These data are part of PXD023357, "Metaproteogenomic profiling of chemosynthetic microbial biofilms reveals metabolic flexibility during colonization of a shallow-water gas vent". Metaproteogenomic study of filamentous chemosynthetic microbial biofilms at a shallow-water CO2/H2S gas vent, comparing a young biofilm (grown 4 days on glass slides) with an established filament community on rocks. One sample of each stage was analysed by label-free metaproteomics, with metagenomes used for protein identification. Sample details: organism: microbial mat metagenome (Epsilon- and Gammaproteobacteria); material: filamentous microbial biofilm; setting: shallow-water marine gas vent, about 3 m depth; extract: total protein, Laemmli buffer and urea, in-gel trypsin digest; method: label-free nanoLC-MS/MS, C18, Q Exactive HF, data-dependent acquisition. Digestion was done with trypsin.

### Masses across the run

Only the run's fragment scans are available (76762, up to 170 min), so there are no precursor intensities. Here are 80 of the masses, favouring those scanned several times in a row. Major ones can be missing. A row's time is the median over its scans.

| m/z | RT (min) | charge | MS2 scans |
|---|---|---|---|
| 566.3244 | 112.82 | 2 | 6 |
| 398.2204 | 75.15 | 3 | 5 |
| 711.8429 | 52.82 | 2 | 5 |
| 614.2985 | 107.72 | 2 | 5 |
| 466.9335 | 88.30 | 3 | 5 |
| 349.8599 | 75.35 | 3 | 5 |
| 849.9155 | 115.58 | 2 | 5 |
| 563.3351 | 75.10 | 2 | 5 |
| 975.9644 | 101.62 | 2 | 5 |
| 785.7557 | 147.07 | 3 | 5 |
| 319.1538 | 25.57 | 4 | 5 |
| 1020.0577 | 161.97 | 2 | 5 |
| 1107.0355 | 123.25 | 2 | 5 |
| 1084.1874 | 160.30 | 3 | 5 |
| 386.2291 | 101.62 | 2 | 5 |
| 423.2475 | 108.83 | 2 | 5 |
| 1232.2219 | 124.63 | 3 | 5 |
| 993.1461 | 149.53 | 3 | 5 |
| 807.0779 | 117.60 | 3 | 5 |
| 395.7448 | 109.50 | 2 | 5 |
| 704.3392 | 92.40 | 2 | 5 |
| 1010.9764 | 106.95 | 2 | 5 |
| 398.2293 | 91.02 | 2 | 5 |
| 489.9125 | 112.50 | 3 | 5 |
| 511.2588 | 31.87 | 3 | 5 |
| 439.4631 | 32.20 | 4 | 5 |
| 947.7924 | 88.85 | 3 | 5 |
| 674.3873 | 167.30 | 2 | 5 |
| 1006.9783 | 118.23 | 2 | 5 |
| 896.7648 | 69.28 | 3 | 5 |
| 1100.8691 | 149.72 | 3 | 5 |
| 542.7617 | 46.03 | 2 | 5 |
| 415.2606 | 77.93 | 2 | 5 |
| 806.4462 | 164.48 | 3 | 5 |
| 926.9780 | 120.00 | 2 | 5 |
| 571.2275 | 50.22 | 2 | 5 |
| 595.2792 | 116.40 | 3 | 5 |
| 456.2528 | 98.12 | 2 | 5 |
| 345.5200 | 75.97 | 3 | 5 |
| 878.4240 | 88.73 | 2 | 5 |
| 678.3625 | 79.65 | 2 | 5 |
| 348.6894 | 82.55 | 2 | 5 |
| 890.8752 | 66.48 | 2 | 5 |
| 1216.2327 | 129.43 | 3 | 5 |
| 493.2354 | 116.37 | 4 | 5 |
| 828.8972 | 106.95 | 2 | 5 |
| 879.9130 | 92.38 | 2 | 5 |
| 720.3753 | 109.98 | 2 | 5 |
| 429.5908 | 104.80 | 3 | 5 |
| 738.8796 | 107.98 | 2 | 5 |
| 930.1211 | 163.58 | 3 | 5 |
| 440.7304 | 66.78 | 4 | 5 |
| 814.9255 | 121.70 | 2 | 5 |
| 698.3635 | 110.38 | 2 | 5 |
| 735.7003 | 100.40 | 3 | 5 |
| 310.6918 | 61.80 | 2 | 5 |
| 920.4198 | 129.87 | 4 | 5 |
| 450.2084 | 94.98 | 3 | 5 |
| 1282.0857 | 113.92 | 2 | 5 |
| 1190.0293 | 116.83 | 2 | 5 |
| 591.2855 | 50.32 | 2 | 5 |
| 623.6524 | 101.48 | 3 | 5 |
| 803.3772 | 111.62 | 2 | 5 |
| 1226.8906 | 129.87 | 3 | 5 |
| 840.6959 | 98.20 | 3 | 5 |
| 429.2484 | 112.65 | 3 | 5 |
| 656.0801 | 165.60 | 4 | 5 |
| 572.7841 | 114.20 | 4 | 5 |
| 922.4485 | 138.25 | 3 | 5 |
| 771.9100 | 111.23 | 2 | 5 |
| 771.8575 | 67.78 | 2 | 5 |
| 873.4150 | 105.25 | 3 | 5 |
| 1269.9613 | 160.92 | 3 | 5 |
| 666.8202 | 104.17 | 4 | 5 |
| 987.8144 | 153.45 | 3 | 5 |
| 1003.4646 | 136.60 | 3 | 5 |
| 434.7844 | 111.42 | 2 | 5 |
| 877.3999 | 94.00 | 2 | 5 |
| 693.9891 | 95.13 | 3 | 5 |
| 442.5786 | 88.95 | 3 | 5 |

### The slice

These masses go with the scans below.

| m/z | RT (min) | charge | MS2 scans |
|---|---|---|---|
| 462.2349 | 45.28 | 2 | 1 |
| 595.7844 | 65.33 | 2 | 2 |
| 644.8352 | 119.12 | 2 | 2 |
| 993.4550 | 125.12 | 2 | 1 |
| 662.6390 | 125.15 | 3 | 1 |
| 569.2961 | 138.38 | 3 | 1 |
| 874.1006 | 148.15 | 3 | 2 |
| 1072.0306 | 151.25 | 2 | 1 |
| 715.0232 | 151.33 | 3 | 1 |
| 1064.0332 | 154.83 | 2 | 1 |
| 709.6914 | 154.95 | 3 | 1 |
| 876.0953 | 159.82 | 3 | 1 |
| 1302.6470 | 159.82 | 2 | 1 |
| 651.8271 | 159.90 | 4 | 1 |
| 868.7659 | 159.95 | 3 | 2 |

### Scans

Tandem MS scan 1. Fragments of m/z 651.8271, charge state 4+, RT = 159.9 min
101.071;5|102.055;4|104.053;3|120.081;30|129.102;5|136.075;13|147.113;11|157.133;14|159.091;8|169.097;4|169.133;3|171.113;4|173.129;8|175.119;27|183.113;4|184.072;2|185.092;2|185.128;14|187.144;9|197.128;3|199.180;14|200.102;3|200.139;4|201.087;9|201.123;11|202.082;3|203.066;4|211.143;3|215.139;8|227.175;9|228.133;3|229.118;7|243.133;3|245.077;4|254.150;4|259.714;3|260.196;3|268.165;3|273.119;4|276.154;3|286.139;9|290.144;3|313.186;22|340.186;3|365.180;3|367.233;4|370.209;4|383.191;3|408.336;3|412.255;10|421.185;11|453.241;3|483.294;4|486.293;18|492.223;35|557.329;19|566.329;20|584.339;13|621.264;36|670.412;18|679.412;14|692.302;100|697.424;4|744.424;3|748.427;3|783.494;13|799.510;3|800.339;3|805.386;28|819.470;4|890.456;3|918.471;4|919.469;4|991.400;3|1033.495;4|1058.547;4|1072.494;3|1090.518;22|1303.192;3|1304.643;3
Putative peptide: IAQVATISANSDETIGDLIAEAMDR
ID confidence: 99%
Annotation: 101.071 -> imm Q; 102.055 -> imm E; 104.053 -> imm M; 157.133 -> a2; 171.113 -> int. VA; 173.129 -> int. IS-28; 175.119 -> y1; 183.113 -> int. IS-18; 184.072 -> int. NS-18; 185.128 -> b2; 187.144 -> int. TI-28; 197.128 -> int. TI-18; 199.180 -> int. LI-28; 200.102 -> int. AQ; 200.139 -> int. QV-28; 201.087 -> int. AE; 201.123 -> int. IS; 202.082 -> int. NS; 203.066 -> int. SD; 215.139 -> int. TI; 227.175 -> int. LI; 228.133 -> int. QV; 229.118 -> int. DL; 245.077 -> int. DE; 273.119 -> y2-17; 286.139 -> int. IGD; 290.144 -> y2; 313.186 -> b3; 370.209 -> int. AQVA; 412.255 -> b4; 421.185 -> y3; 483.294 -> b5; 492.223 -> y4; 566.329 -> b6-18; 584.339 -> b6; 621.264 -> y5; 679.412 -> b7-18; 692.302 -> y6; 697.424 -> b7; 805.386 -> y7; 918.471 -> y8; 919.469 -> y8+i; 1033.495 -> y9; 1090.518 -> y10; 1304.643 -> y12

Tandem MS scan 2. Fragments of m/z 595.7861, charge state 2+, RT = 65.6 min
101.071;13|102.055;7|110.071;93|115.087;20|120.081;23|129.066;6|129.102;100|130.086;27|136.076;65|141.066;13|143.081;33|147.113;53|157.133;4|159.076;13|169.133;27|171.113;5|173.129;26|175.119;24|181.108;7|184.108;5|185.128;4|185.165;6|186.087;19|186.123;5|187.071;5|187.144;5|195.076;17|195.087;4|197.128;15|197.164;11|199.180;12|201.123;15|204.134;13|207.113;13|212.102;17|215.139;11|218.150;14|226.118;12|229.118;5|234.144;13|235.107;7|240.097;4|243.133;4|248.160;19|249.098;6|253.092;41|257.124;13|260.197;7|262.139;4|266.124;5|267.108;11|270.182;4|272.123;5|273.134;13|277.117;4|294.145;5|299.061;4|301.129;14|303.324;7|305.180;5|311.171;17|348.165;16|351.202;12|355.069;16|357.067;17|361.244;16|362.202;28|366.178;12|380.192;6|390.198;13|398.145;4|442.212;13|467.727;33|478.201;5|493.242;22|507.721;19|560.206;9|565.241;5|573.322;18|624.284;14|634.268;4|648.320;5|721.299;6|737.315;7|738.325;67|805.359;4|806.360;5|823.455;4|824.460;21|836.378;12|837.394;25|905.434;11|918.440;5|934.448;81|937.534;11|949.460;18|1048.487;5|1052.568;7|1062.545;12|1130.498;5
Putative peptide: AANPVNMMGASK
ID confidence: 99%
Annotation: 115.087 -> a2; 129.102 -> y1-18; 130.086 -> y1-17; 143.081 -> b2; 147.113 -> y1; 234.144 -> y2; 240.097 -> b3-17; 257.124 -> b3; 305.180 -> y3; 311.171 -> int. NPV; 362.202 -> y4; 442.212 -> int. PVNM; 467.727 -> y9^2; 493.242 -> y5; 624.284 -> y6; 721.299 -> y7-17; 738.325 -> y7; 837.394 -> y8; 934.448 -> y9; 1048.487 -> y10

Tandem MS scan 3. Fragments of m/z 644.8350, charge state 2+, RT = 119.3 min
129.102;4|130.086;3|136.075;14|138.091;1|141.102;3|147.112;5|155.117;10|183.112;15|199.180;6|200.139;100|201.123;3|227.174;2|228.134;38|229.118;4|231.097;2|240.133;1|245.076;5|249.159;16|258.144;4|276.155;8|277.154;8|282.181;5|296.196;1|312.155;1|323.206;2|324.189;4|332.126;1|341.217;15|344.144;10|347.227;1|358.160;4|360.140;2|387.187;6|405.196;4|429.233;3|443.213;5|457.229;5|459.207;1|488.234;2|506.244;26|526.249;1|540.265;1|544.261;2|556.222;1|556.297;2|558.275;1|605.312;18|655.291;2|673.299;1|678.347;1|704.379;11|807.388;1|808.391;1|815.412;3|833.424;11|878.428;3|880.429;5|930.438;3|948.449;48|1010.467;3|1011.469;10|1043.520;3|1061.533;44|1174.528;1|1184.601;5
Putative peptide: NLIDEVVTEEK
ID confidence: 99%
Annotation: 129.102 -> y1-18; 130.086 -> y1-17; 147.112 -> y1; 183.112 -> int. VT-18; 199.180 -> int. LI-28; 200.139 -> a2; 201.123 -> int. VT; 227.174 -> int. LI; 228.134 -> b2; 229.118 -> int. ID; 231.097 -> int. TE; 245.076 -> int. DE; 258.144 -> y2-18; 276.155 -> y2; 323.206 -> b3-18; 324.189 -> b3-17; 341.217 -> b3; 344.144 -> int. DEV; 358.160 -> int. IDE; 360.140 -> int. TEE; 387.187 -> y3-18; 405.196 -> y3; 429.233 -> int. EVVT; 443.213 -> int. DEVV; 457.229 -> int. IDEV; 459.207 -> int. VTEE; 488.234 -> y4-18; 506.244 -> y4; 605.312 -> y5; 704.379 -> y6; 815.412 -> y7-18; 833.424 -> y7; 930.438 -> y8-18; 948.449 -> y8; 1043.520 -> y9-18; 1061.533 -> y9

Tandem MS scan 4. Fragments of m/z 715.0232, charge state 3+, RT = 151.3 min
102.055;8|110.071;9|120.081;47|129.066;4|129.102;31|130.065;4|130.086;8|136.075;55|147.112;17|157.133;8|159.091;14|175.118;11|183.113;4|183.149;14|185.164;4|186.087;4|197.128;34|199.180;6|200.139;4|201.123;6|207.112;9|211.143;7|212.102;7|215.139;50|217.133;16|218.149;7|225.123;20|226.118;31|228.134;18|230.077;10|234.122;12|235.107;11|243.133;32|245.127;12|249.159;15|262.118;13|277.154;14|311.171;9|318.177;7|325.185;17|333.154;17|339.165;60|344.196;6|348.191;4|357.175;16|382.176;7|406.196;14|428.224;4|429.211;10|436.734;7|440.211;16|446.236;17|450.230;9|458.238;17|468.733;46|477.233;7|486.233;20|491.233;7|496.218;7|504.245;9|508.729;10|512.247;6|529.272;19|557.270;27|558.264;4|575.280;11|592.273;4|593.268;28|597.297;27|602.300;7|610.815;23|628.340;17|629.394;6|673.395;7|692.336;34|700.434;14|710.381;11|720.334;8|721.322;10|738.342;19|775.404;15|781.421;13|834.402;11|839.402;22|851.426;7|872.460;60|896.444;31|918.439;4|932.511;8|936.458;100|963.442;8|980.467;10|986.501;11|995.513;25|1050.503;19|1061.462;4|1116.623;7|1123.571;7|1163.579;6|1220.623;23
Putative peptide: ELNFAYLEINPFVM(+15.99)QGNK
ID confidence: 99%
Annotation: 102.055 -> a1; 120.081 -> imm F; 129.102 -> y1-18; 130.086 -> y1-17; 136.075 -> imm Y; 147.112 -> y1; 186.087 -> int. QG; 200.139 -> int. LN-28; 207.112 -> int. AY-28; 212.102 -> int. NP; 215.139 -> a2; 217.133 -> int. PF-28; 225.123 -> b2-18; 228.134 -> int. LN; 234.122 -> int. NF-28; 235.107 -> int. AY; 243.133 -> b2; 245.127 -> int. PF; 249.159 -> int. YL-28; 262.118 -> int. NF; 277.154 -> int. YL; 318.177 -> y3; 325.185 -> int. INP; 333.154 -> int. NFA; 339.165 -> b3-18; 344.196 -> int. PFV; 348.191 -> int. AYL; 357.175 -> b3; 382.176 -> int. FAY; 406.196 -> int. YLE; 428.224 -> y4-18; 429.211 -> y4-17; 436.734 -> y8-64^2; 446.236 -> y4; 458.238 -> int. NPFV; 468.733 -> y8^2; 477.233 -> int. AYLE; 486.233 -> b4-18; 491.233 -> int. PFVM(+15.99); 496.218 -> int. NFAY; 504.245 -> b4; 529.272 -> y5-64; 557.270 -> b5-18; 575.280 -> b5; 593.268 -> y5; 628.340 -> y6-64; 692.336 -> y6; 720.334 -> b6-18; 721.322 -> b6-17; 738.342 -> b6; 775.404 -> y7-64; 834.402 -> b7-17; 839.402 -> y7; 851.426 -> b7; 872.460 -> y8-64; 936.458 -> y8; 963.442 -> b8-17; 980.467 -> b8; 986.501 -> y9-64; 1050.503 -> y9; 1163.579 -> y10

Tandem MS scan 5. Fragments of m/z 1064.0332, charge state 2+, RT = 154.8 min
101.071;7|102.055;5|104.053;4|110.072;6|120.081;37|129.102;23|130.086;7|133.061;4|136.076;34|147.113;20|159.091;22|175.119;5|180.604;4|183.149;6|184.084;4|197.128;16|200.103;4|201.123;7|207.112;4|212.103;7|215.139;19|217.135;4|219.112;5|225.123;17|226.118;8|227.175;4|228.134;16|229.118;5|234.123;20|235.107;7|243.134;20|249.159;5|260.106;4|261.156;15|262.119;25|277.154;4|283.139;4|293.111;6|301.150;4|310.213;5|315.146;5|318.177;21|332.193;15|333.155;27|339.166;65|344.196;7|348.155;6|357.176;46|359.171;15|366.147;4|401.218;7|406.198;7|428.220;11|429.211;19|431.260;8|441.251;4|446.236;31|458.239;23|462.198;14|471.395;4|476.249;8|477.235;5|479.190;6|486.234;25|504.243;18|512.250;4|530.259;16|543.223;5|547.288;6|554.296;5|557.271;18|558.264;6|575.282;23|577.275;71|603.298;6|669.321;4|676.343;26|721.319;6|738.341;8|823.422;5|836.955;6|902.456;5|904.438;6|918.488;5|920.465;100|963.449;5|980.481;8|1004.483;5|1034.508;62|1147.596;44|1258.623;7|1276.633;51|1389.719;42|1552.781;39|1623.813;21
Relative to scan 4, this peptide measures about 16.00 Da lighter. The peaks in common include scan 4's b2, b3, b4, b5, b6, y1, y3 and y4. Moved by the same mass: scan 4's y5 to 577.275, y6 to 676.343, y8 to 920.465, y9 to 1034.508, y10 to 1147.596.
Putative peptide: ELNFAYLEINPFVMQGNK
ID confidence: 99%
Annotation: 101.071 -> imm Q; 102.055 -> a1; 104.053 -> imm M; 120.081 -> imm F; 129.102 -> y1-18; 130.086 -> y1-17; 136.076 -> imm Y; 147.113 -> y1; 207.112 -> int. AY-28; 212.103 -> int. NP; 215.139 -> a2; 219.112 -> int. FA; 225.123 -> b2-18; 228.134 -> int. LN; 234.123 -> int. NF-28; 235.107 -> int. AY; 243.134 -> b2; 249.159 -> int. YL-28; 260.106 -> int. MQ; 261.156 -> y2; 262.119 -> int. NF; 277.154 -> int. YL; 301.150 -> y3-17; 318.177 -> y3; 333.155 -> int. NFA; 339.166 -> b3-18; 344.196 -> int. PFV; 357.176 -> b3; 359.171 -> int. NPF; 406.198 -> int. YLE; 429.211 -> y4-17; 446.236 -> y4; 458.239 -> int. NPFV; 476.249 -> a4; 477.235 -> int. AYLE; 486.234 -> b4-18; 504.243 -> b4; 547.288 -> a5; 557.271 -> b5-18; 575.282 -> b5; 577.275 -> y5; 603.298 -> int. PFVMQ; 676.343 -> y6; 721.319 -> b6-17; 738.341 -> b6; 920.465 -> y8; 963.449 -> b8-17; 1034.508 -> y9; 1147.596 -> y10; 1258.623 -> y11-18; 1276.633 -> y11; 1389.719 -> y12; 1552.781 -> y13; 1623.813 -> y14

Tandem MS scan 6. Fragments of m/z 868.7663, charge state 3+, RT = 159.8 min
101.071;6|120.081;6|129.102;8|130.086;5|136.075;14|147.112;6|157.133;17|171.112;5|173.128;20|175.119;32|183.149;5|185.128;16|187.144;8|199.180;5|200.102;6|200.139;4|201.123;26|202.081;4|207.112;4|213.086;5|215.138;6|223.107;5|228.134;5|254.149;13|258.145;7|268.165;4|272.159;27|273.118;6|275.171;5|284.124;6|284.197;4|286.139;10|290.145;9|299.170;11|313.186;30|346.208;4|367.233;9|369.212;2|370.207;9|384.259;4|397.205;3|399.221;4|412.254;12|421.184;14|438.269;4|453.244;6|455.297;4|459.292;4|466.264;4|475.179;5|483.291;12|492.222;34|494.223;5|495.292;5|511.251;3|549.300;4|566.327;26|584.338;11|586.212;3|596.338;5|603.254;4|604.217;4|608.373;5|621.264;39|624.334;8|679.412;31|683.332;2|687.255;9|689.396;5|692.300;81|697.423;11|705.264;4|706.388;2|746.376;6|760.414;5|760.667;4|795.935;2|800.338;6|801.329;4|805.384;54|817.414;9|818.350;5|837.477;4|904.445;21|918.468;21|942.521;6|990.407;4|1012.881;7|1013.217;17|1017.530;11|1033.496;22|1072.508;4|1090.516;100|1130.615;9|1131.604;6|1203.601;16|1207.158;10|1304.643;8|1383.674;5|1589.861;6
Same neutral mass as scan 1, in a different charge state and at about the same time. Shared peaks include that scan's y4, y5, y6, y7, y8, y9, y10 and y12.
Putative peptide: IAQVATISANSDETIGDLIAEAMDR
ID confidence: 99%
Annotation: 101.071 -> imm Q; 157.133 -> a2; 171.112 -> int. VA; 173.128 -> int. IS-28; 175.119 -> y1; 185.128 -> b2; 187.144 -> int. TI-28; 200.102 -> int. AQ; 200.139 -> int. QV-28; 201.123 -> int. IS; 202.081 -> int. NS; 215.138 -> int. TI; 228.134 -> int. QV; 254.149 -> int. VAT-18; 272.159 -> int. VAT; 273.118 -> y2-17; 286.139 -> int. IGD; 290.145 -> y2; 299.170 -> int. AQV; 313.186 -> b3; 370.207 -> int. AQVA; 384.259 -> a4; 399.221 -> int. IGDL; 412.254 -> b4; 421.184 -> y3; 455.297 -> a5; 466.264 -> b5-17; 483.291 -> b5; 492.222 -> y4; 566.327 -> b6-18; 584.338 -> b6; 603.254 -> y5-18; 621.264 -> y5; 679.412 -> b7-18; 692.300 -> y6; 697.423 -> b7; 805.384 -> y7; 837.477 -> b9-18; 918.468 -> y8; 1033.496 -> y9; 1072.508 -> y10-18; 1090.516 -> y10; 1203.601 -> y11; 1304.643 -> y12; 1383.674 -> b14-18

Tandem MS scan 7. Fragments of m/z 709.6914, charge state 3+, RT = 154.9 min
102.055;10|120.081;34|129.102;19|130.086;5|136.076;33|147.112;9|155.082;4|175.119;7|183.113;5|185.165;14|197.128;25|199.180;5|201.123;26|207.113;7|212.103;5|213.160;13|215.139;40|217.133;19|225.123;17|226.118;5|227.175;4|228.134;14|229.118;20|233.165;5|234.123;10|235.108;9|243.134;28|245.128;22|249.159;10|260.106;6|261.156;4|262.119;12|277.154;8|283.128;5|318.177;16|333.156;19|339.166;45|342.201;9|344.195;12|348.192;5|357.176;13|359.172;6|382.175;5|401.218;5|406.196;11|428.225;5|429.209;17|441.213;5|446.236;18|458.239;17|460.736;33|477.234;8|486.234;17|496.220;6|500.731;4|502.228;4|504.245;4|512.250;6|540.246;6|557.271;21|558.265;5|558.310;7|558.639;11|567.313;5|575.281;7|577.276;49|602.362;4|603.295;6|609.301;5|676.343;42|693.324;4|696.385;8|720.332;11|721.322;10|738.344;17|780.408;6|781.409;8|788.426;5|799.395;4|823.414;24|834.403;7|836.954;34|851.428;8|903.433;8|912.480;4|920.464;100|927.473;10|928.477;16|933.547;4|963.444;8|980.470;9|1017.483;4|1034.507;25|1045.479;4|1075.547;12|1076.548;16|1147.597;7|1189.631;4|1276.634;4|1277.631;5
Same neutral mass as scan 5, at another charge and at about the same time. The peaks in common include that scan's y3, y4, y5, y6, y8, y9, y10 and y11.
Putative peptide: ELNFAYLEINPFVMQGNK
ID confidence: 99%
Annotation: 102.055 -> a1; 120.081 -> imm F; 129.102 -> y1-18; 130.086 -> y1-17; 136.076 -> imm Y; 147.112 -> y1; 207.113 -> int. AY-28; 212.103 -> int. NP; 215.139 -> a2; 217.133 -> int. PF-28; 225.123 -> b2-18; 228.134 -> int. LN; 234.123 -> int. NF-28; 235.108 -> int. AY; 243.134 -> b2; 245.128 -> int. PF; 249.159 -> int. YL-28; 260.106 -> int. MQ; 261.156 -> y2; 262.119 -> int. NF; 277.154 -> int. YL; 318.177 -> y3; 333.156 -> int. NFA; 339.166 -> b3-18; 344.195 -> int. PFV; 348.192 -> int. AYL; 357.176 -> b3; 359.172 -> int. NPF; 382.175 -> int. FAY; 406.196 -> int. YLE; 428.225 -> y4-18; 429.209 -> y4-17; 446.236 -> y4; 458.239 -> int. NPFV; 460.736 -> y8^2; 477.234 -> int. AYLE; 486.234 -> b4-18; 496.220 -> int. NFAY; 504.245 -> b4; 557.271 -> b5-18; 575.281 -> b5; 577.276 -> y5; 603.295 -> int. PFVMQ; 676.343 -> y6; 720.332 -> b6-18; 721.322 -> b6-17; 738.344 -> b6; 823.414 -> y7; 834.403 -> b7-17; 851.428 -> b7; 903.433 -> y8-17; 920.464 -> y8; 963.444 -> b8-17; 980.470 -> b8; 1017.483 -> y9-17; 1034.507 -> y9; 1075.547 -> b9-18; 1076.548 -> b9-18+i; 1147.597 -> y10; 1276.634 -> y11; 1277.631 -> y11+i

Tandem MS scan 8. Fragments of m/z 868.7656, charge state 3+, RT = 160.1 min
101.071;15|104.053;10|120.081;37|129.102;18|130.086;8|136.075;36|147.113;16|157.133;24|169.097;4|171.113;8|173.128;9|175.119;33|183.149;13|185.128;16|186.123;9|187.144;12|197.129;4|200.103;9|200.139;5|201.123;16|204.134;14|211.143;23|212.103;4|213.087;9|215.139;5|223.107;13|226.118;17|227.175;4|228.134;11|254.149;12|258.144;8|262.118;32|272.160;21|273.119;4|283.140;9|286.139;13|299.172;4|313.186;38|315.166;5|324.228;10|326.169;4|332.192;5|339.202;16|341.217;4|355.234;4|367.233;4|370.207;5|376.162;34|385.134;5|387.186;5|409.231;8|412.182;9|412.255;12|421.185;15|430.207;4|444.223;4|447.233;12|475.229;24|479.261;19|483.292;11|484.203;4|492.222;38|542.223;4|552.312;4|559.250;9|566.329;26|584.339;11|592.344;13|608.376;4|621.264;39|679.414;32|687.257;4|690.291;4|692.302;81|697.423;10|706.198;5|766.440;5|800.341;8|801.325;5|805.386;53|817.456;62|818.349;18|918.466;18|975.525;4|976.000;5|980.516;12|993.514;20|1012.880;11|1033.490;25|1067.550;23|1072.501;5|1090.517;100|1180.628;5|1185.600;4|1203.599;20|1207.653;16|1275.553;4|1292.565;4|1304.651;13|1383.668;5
Same precursor as scan 6 and at about the same time. The peaks in common include that scan's y5, y6, y7, y8, y9, y10, y11 and y12.
Putative peptide: IAQVATISANSDETIGDLIAEAMDR
ID confidence: 99%
Annotation: 101.071 -> imm Q; 104.053 -> imm M; 157.133 -> a2; 171.113 -> int. VA; 173.128 -> int. IS-28; 175.119 -> y1; 185.128 -> b2; 187.144 -> int. TI-28; 197.129 -> int. TI-18; 200.103 -> int. AQ; 200.139 -> int. QV-28; 201.123 -> int. IS; 215.139 -> int. TI; 227.175 -> int. LI; 228.134 -> int. QV; 254.149 -> int. VAT-18; 272.160 -> int. VAT; 273.119 -> y2-17; 286.139 -> int. IGD; 299.172 -> int. AQV; 313.186 -> b3; 370.207 -> int. AQVA; 387.186 -> int. TIGD; 412.255 -> b4; 421.185 -> y3; 483.292 -> b5; 492.222 -> y4; 566.329 -> b6-18; 584.339 -> b6; 621.264 -> y5; 679.414 -> b7-18; 692.302 -> y6; 697.423 -> b7; 766.440 -> b8-18; 805.386 -> y7; 918.466 -> y8; 1033.490 -> y9; 1072.501 -> y10-18; 1090.517 -> y10; 1185.600 -> y11-18; 1203.599 -> y11; 1304.651 -> y12; 1383.668 -> b14-18

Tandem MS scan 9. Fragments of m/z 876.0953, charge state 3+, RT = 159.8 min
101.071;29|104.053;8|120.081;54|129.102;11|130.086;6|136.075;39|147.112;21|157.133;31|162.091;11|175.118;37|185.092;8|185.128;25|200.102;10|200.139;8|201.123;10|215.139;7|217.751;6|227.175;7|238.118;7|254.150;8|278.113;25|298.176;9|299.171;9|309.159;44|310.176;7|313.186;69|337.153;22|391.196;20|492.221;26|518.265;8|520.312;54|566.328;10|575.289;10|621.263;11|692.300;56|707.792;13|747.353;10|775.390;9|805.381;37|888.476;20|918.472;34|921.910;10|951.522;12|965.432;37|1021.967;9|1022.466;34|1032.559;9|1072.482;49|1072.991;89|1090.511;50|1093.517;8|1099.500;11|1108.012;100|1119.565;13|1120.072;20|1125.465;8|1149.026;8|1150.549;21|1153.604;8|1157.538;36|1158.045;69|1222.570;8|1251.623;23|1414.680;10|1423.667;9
Compared with scan 1, this peptide measures about 21.98 Da heavier. Recurring here: that scan's b3, y1, y4, y5, y6, y7, y8 and y10.
Putative peptide: IAQVATISANSDETIGDLIAEAMDR with a sodium ion in place of a proton (+21.982 Da); the site is not settled
ID confidence: 90%
Annotation: 101.071 -> imm Q; 104.053 -> imm M; 157.133 -> a2; 175.118 -> y1; 185.128 -> b2; 200.102 -> int. AQ; 201.123 -> int. IS; 215.139 -> int. TI; 227.175 -> int. LI; 299.171 -> int. AQV; 313.186 -> b3; 492.221 -> y4; 566.328 -> b6-18; 621.263 -> y5; 692.300 -> y6; 805.381 -> y7; 918.472 -> y8; 921.910 -> y17^2; 951.522 -> b10-18; 965.432 -> y18^2; 1021.967 -> y19^2; 1072.482 -> y20^2; 1072.991 -> y20^2+i; 1090.511 -> y10; 1099.500 -> y21-17^2; 1108.012 -> y21^2; 1149.026 -> y22-17^2; 1157.538 -> y22^2; 1158.045 -> y22^2+i; 1423.667 -> b14

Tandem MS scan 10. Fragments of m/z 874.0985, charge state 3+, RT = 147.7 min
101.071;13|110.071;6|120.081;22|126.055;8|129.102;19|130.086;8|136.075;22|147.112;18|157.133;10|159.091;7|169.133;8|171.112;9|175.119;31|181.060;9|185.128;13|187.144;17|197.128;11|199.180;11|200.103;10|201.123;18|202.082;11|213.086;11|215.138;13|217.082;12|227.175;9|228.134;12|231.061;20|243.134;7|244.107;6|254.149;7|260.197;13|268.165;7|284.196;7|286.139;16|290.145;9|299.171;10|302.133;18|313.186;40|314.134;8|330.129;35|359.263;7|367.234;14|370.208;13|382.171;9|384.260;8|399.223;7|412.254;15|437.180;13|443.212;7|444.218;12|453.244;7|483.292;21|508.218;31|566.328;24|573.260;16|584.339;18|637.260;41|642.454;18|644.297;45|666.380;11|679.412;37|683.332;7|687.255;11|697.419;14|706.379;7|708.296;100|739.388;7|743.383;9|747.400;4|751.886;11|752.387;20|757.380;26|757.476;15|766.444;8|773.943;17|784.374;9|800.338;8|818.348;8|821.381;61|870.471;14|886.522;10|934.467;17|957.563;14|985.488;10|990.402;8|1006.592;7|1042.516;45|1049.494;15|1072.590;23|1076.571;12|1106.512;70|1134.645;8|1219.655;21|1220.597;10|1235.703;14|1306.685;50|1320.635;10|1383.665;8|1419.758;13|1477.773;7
Against scan 1, the neutral mass is about 15.99 Da heavier. Recurring here: scan 1's b2, b3, b4, b5, b6, b7, y1 and y2. Moved by the same mass: scan 1's y3 to 437.180, y4 to 508.218, y5 to 637.260, y6 to 708.296, y7 to 821.381.
Putative peptide: IAQVATISANSDETIGDLIAEAM(+15.99)DR
ID confidence: 99%
Annotation: 101.071 -> imm Q; 157.133 -> a2; 175.119 -> y1; 185.128 -> b2; 286.139 -> int. IGD; 290.145 -> y2; 299.171 -> int. AQV; 313.186 -> b3; 370.208 -> int. AQVA; 384.260 -> a4; 399.223 -> int. IGDL; 412.254 -> b4; 437.180 -> y3; 444.218 -> y4-64; 483.292 -> b5; 508.218 -> y4; 566.328 -> b6-18; 573.260 -> y5-64; 584.339 -> b6; 637.260 -> y5; 644.297 -> y6-64; 679.412 -> b7-18; 697.419 -> b7; 708.296 -> y6; 757.380 -> y7-64; 766.444 -> b8-18; 821.381 -> y7; 870.471 -> y8-64; 934.467 -> y8; 985.488 -> y9-64; 1042.516 -> y10-64; 1049.494 -> y9; 1106.512 -> y10; 1320.635 -> y12; 1383.665 -> b14-18

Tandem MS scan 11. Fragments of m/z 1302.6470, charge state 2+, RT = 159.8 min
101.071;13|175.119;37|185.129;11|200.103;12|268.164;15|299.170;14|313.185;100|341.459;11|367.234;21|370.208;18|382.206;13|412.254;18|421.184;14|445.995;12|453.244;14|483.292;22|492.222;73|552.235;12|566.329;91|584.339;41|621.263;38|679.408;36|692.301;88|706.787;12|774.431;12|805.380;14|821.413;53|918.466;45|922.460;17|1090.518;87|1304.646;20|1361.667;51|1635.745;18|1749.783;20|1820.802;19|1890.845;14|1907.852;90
The same neutral mass as scan 1, in a different charge state and at about the same time. The peaks in common include scan 1's y3, y4, y5, y6, y7, y8, y10 and y12.
Putative peptide: IAQVATISANSDETIGDLIAEAMDR
ID confidence: 99%
Annotation: 101.071 -> imm Q; 175.119 -> y1; 185.129 -> b2; 200.103 -> int. AQ; 299.170 -> int. AQV; 313.185 -> b3; 370.208 -> int. AQVA; 412.254 -> b4; 421.184 -> y3; 483.292 -> b5; 492.222 -> y4; 566.329 -> b6-18; 584.339 -> b6; 621.263 -> y5; 679.408 -> b7-18; 692.301 -> y6; 805.380 -> y7; 918.466 -> y8; 1090.518 -> y10; 1304.646 -> y12; 1635.745 -> y15; 1749.783 -> y16; 1820.802 -> y17; 1890.845 -> y18-17; 1907.852 -> y18

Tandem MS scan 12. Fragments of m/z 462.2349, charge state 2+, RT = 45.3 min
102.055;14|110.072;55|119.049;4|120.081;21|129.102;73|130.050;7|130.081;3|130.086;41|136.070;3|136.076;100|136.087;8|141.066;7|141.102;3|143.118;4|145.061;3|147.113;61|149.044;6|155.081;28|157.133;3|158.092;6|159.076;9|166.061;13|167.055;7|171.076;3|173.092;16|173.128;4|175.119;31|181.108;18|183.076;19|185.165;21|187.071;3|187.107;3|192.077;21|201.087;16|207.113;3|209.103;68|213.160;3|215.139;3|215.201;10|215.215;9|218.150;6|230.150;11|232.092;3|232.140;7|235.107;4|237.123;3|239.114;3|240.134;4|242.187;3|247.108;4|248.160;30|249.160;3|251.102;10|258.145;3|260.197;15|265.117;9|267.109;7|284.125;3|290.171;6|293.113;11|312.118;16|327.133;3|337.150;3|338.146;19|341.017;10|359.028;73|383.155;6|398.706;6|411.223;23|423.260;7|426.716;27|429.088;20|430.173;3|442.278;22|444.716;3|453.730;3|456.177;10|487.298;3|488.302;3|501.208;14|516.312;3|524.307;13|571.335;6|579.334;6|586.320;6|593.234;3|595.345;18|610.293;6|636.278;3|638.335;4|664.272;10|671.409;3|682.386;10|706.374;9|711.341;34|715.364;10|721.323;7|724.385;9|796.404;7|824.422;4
Putative peptide: AHEYYLK
ID confidence: 99%
Annotation: 102.055 -> imm E; 110.072 -> imm H; 129.102 -> y1-18; 130.086 -> y1-17; 136.076 -> imm Y; 147.113 -> y1; 181.108 -> a2; 209.103 -> b2; 242.187 -> y2-18; 260.197 -> y2; 338.146 -> b3; 423.260 -> y3; 426.716 -> y6^2; 430.173 -> int. HEY; 456.177 -> int. EYY; 501.208 -> b4; 586.320 -> y4; 593.234 -> int. HEYY; 636.278 -> a5; 664.272 -> b5; 715.364 -> y5

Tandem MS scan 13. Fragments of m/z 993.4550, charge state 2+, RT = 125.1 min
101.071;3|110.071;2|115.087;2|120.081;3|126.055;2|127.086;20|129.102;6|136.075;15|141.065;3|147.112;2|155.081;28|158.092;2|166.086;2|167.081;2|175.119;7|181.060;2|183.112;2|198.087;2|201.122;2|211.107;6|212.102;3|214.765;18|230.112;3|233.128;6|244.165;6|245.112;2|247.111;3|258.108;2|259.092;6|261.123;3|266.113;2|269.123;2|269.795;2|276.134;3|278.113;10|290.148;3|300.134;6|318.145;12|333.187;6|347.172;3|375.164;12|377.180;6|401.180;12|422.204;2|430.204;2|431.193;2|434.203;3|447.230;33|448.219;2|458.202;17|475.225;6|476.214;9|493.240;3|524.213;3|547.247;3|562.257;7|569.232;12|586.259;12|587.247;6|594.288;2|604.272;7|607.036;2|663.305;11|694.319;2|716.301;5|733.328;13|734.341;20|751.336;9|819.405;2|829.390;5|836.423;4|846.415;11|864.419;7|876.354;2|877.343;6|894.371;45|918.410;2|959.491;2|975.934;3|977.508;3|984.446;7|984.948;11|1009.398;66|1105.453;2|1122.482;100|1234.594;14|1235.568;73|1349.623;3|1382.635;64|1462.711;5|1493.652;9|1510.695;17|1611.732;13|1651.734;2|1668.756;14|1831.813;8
Putative peptide: GPYGTQFIIDC(+57.02)ATDNGTR
ID confidence: 99%
Annotation: 101.071 -> imm Q; 120.081 -> imm F; 127.086 -> a2; 136.075 -> imm Y; 155.081 -> b2; 158.092 -> y1-17; 175.119 -> y1; 212.102 -> int. TQ-18; 230.112 -> int. TQ; 233.128 -> int. PY-28; 261.123 -> int. PY; 276.134 -> int. QF; 290.148 -> a3; 300.134 -> b3-18; 318.145 -> b3; 333.187 -> y3; 347.172 -> a4; 375.164 -> b4; 377.180 -> int. TQF; 430.204 -> y4-17; 434.203 -> int. GTQF; 447.230 -> y4; 448.219 -> a5; 458.202 -> b5-18; 476.214 -> b5; 547.247 -> int. PYGTQ; 562.257 -> y5; 586.259 -> b6-18; 587.247 -> b6-17; 604.272 -> b6; 663.305 -> y6; 694.319 -> int. PYGTQF; 733.328 -> b7-18; 734.341 -> y7; 751.336 -> b7; 836.423 -> a8; 846.415 -> b8-18; 864.419 -> b8; 876.354 -> y8-18; 877.343 -> y8-17; 894.371 -> y8; 959.491 -> b9-18; 977.508 -> b9; 984.446 -> parent-18^2; 984.948 -> parent-17^2; 1009.398 -> y9; 1105.453 -> y10-17; 1122.482 -> y10; 1235.568 -> y11; 1382.635 -> y12; 1493.652 -> y13-17; 1510.695 -> y13; 1611.732 -> y14; 1651.734 -> y15-17; 1668.756 -> y15; 1831.813 -> y16

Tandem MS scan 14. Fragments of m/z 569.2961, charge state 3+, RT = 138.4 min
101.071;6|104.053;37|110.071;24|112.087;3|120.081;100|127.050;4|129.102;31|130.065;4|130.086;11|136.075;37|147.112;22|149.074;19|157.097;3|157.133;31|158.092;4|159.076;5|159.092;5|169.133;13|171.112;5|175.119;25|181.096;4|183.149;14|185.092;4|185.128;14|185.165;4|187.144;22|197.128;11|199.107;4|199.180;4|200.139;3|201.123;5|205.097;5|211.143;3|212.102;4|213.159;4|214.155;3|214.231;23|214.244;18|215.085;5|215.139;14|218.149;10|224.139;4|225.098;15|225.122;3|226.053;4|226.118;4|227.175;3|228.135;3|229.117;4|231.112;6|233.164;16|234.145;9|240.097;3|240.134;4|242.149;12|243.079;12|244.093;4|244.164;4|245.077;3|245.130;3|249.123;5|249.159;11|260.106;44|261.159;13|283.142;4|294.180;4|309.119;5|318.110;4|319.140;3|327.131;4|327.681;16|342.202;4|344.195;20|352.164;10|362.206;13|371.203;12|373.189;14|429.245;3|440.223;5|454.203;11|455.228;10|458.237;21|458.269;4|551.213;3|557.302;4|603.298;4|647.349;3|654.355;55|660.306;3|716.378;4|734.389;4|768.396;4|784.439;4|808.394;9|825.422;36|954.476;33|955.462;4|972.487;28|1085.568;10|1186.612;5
Putative peptide: MQLFTIFGNPVSHSK
ID confidence: 99%
Annotation: 101.071 -> imm Q; 104.053 -> imm M; 110.071 -> imm H; 120.081 -> imm F; 129.102 -> y1-18; 130.086 -> y1-17; 147.112 -> y1; 169.133 -> int. PV-28; 187.144 -> int. TI-28; 197.128 -> int. PV; 205.097 -> int. FG; 212.102 -> int. NP; 214.155 -> int. QL-28; 215.139 -> int. TI; 225.098 -> int. SH; 231.112 -> int. FT-18; 233.164 -> int. LF-28; 234.145 -> y2; 242.149 -> int. QL; 243.079 -> b2-17; 249.123 -> int. FT; 260.106 -> b2; 261.159 -> int. LF; 319.140 -> int. FGN; 327.681 -> y6^2; 344.195 -> int. LFT-18; 362.206 -> int. LFT; 371.203 -> y3; 373.189 -> b3; 440.223 -> y4-18; 458.237 -> y4; 557.302 -> y5; 603.298 -> b5-18; 654.355 -> y6; 716.378 -> b6-18; 734.389 -> b6; 768.396 -> y7; 808.394 -> y8-17; 825.422 -> y8; 954.476 -> y9-18; 955.462 -> y9-17; 972.487 -> y9; 1085.568 -> y10; 1186.612 -> y11

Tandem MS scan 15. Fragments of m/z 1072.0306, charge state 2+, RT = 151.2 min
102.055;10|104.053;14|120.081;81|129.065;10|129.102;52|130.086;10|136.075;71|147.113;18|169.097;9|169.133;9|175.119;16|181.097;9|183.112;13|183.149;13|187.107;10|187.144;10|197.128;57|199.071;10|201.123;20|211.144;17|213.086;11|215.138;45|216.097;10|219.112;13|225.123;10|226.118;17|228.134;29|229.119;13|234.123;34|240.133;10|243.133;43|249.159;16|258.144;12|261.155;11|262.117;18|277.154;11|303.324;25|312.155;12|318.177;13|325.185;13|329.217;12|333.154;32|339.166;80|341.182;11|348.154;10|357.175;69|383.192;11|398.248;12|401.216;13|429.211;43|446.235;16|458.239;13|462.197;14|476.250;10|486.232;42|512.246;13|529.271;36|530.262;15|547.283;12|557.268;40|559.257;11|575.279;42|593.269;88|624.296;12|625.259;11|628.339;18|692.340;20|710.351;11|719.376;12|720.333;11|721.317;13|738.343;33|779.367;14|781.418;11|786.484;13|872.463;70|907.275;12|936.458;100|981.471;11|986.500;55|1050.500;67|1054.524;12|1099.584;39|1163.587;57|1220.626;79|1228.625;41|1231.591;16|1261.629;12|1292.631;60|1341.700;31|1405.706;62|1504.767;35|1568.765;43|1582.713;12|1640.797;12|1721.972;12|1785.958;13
Same neutral mass as scan 4, at another charge and at about the same time. Shared peaks include scan 4's y1, y3, y4, y5, y6, y8, y9 and y10.
Putative peptide: ELNFAYLEINPFVM(+15.99)QGNK
ID confidence: 99%
Annotation: 102.055 -> a1; 104.053 -> imm M; 120.081 -> imm F; 129.102 -> y1-18; 130.086 -> y1-17; 136.075 -> imm Y; 147.113 -> y1; 215.138 -> a2; 219.112 -> int. FA; 225.123 -> b2-18; 228.134 -> int. LN; 234.123 -> int. NF-28; 243.133 -> b2; 249.159 -> int. YL-28; 261.155 -> y2; 262.117 -> int. NF; 277.154 -> int. YL; 318.177 -> y3; 325.185 -> int. INP; 333.154 -> int. NFA; 339.166 -> b3-18; 357.175 -> b3; 429.211 -> y4-17; 446.235 -> y4; 458.239 -> int. NPFV; 486.232 -> b4-18; 529.271 -> y5-64; 547.283 -> a5; 557.268 -> b5-18; 575.279 -> b5; 593.269 -> y5; 628.339 -> y6-64; 692.340 -> y6; 710.351 -> a6; 720.333 -> b6-18; 721.317 -> b6-17; 738.343 -> b6; 872.463 -> y8-64; 936.458 -> y8; 986.500 -> y9-64; 1050.500 -> y9; 1099.584 -> y10-64; 1163.587 -> y10; 1228.625 -> y11-64; 1292.631 -> y11; 1405.706 -> y12; 1504.767 -> y13-64; 1568.765 -> y13

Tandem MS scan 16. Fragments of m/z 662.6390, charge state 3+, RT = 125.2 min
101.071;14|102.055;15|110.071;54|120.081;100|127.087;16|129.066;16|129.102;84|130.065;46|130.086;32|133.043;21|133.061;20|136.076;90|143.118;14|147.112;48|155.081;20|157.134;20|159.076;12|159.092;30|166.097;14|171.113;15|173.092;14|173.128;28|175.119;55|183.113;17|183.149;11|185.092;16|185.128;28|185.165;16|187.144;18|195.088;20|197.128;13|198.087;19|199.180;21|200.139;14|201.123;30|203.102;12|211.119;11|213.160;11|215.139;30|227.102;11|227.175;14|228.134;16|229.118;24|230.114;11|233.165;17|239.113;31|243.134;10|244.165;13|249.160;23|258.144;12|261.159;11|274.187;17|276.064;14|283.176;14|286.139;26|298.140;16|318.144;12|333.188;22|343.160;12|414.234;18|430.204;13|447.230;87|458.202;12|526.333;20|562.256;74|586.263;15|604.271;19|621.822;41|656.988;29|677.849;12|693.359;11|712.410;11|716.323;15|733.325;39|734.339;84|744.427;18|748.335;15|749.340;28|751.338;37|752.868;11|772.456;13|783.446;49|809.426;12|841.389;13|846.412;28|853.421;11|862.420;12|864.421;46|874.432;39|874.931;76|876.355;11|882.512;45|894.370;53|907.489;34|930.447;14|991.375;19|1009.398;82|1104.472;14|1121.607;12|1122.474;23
Same neutral mass as scan 13, in a different charge state and at about the same time. The peaks in common include that scan's y1, y3, y4, y5, y7, y8, y9 and y10.
Putative peptide: GPYGTQFIIDC(+57.02)ATDNGTR
ID confidence: 99%
Annotation: 101.071 -> imm Q; 120.081 -> imm F; 127.087 -> a2; 133.043 -> imm C(cam); 136.076 -> imm Y; 155.081 -> b2; 175.119 -> y1; 318.144 -> b3; 333.188 -> y3; 430.204 -> y4-17; 447.230 -> y4; 458.202 -> b5-18; 562.256 -> y5; 586.263 -> b6-18; 604.271 -> b6; 716.323 -> y7-18; 733.325 -> b7-18; 734.339 -> y7; 751.338 -> b7; 846.412 -> b8-18; 864.421 -> b8; 876.355 -> y8-18; 894.370 -> y8; 1009.398 -> y9; 1104.472 -> y10-18; 1122.474 -> y10

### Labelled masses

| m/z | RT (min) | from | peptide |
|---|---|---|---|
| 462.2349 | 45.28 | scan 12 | AHEYYLK |
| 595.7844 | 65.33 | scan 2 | AANPVNMMGASK |
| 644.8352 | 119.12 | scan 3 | NLIDEVVTEEK |
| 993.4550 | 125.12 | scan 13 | GPYGTQFIIDC(+57.02)ATDNGTR |
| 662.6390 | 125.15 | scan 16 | GPYGTQFIIDC(+57.02)ATDNGTR |
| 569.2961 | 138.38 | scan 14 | MQLFTIFGNPVSHSK |
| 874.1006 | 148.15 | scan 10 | IAQVATISANSDETIGDLIAEAM(+15.99)DR |
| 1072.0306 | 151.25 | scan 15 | ELNFAYLEINPFVM(+15.99)QGNK |
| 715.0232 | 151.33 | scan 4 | ELNFAYLEINPFVM(+15.99)QGNK |
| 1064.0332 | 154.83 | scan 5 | ELNFAYLEINPFVMQGNK |
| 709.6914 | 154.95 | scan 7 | ELNFAYLEINPFVMQGNK |
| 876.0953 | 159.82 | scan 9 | IAQVATISANSDETIGDLIAEAMDR and a sodium ion in place of a proton (+21.982 Da), position not fixed by the fragments |
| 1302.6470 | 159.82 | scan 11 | IAQVATISANSDETIGDLIAEAMDR |
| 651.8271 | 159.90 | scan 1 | IAQVATISANSDETIGDLIAEAMDR |
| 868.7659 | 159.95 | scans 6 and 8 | IAQVATISANSDETIGDLIAEAMDR |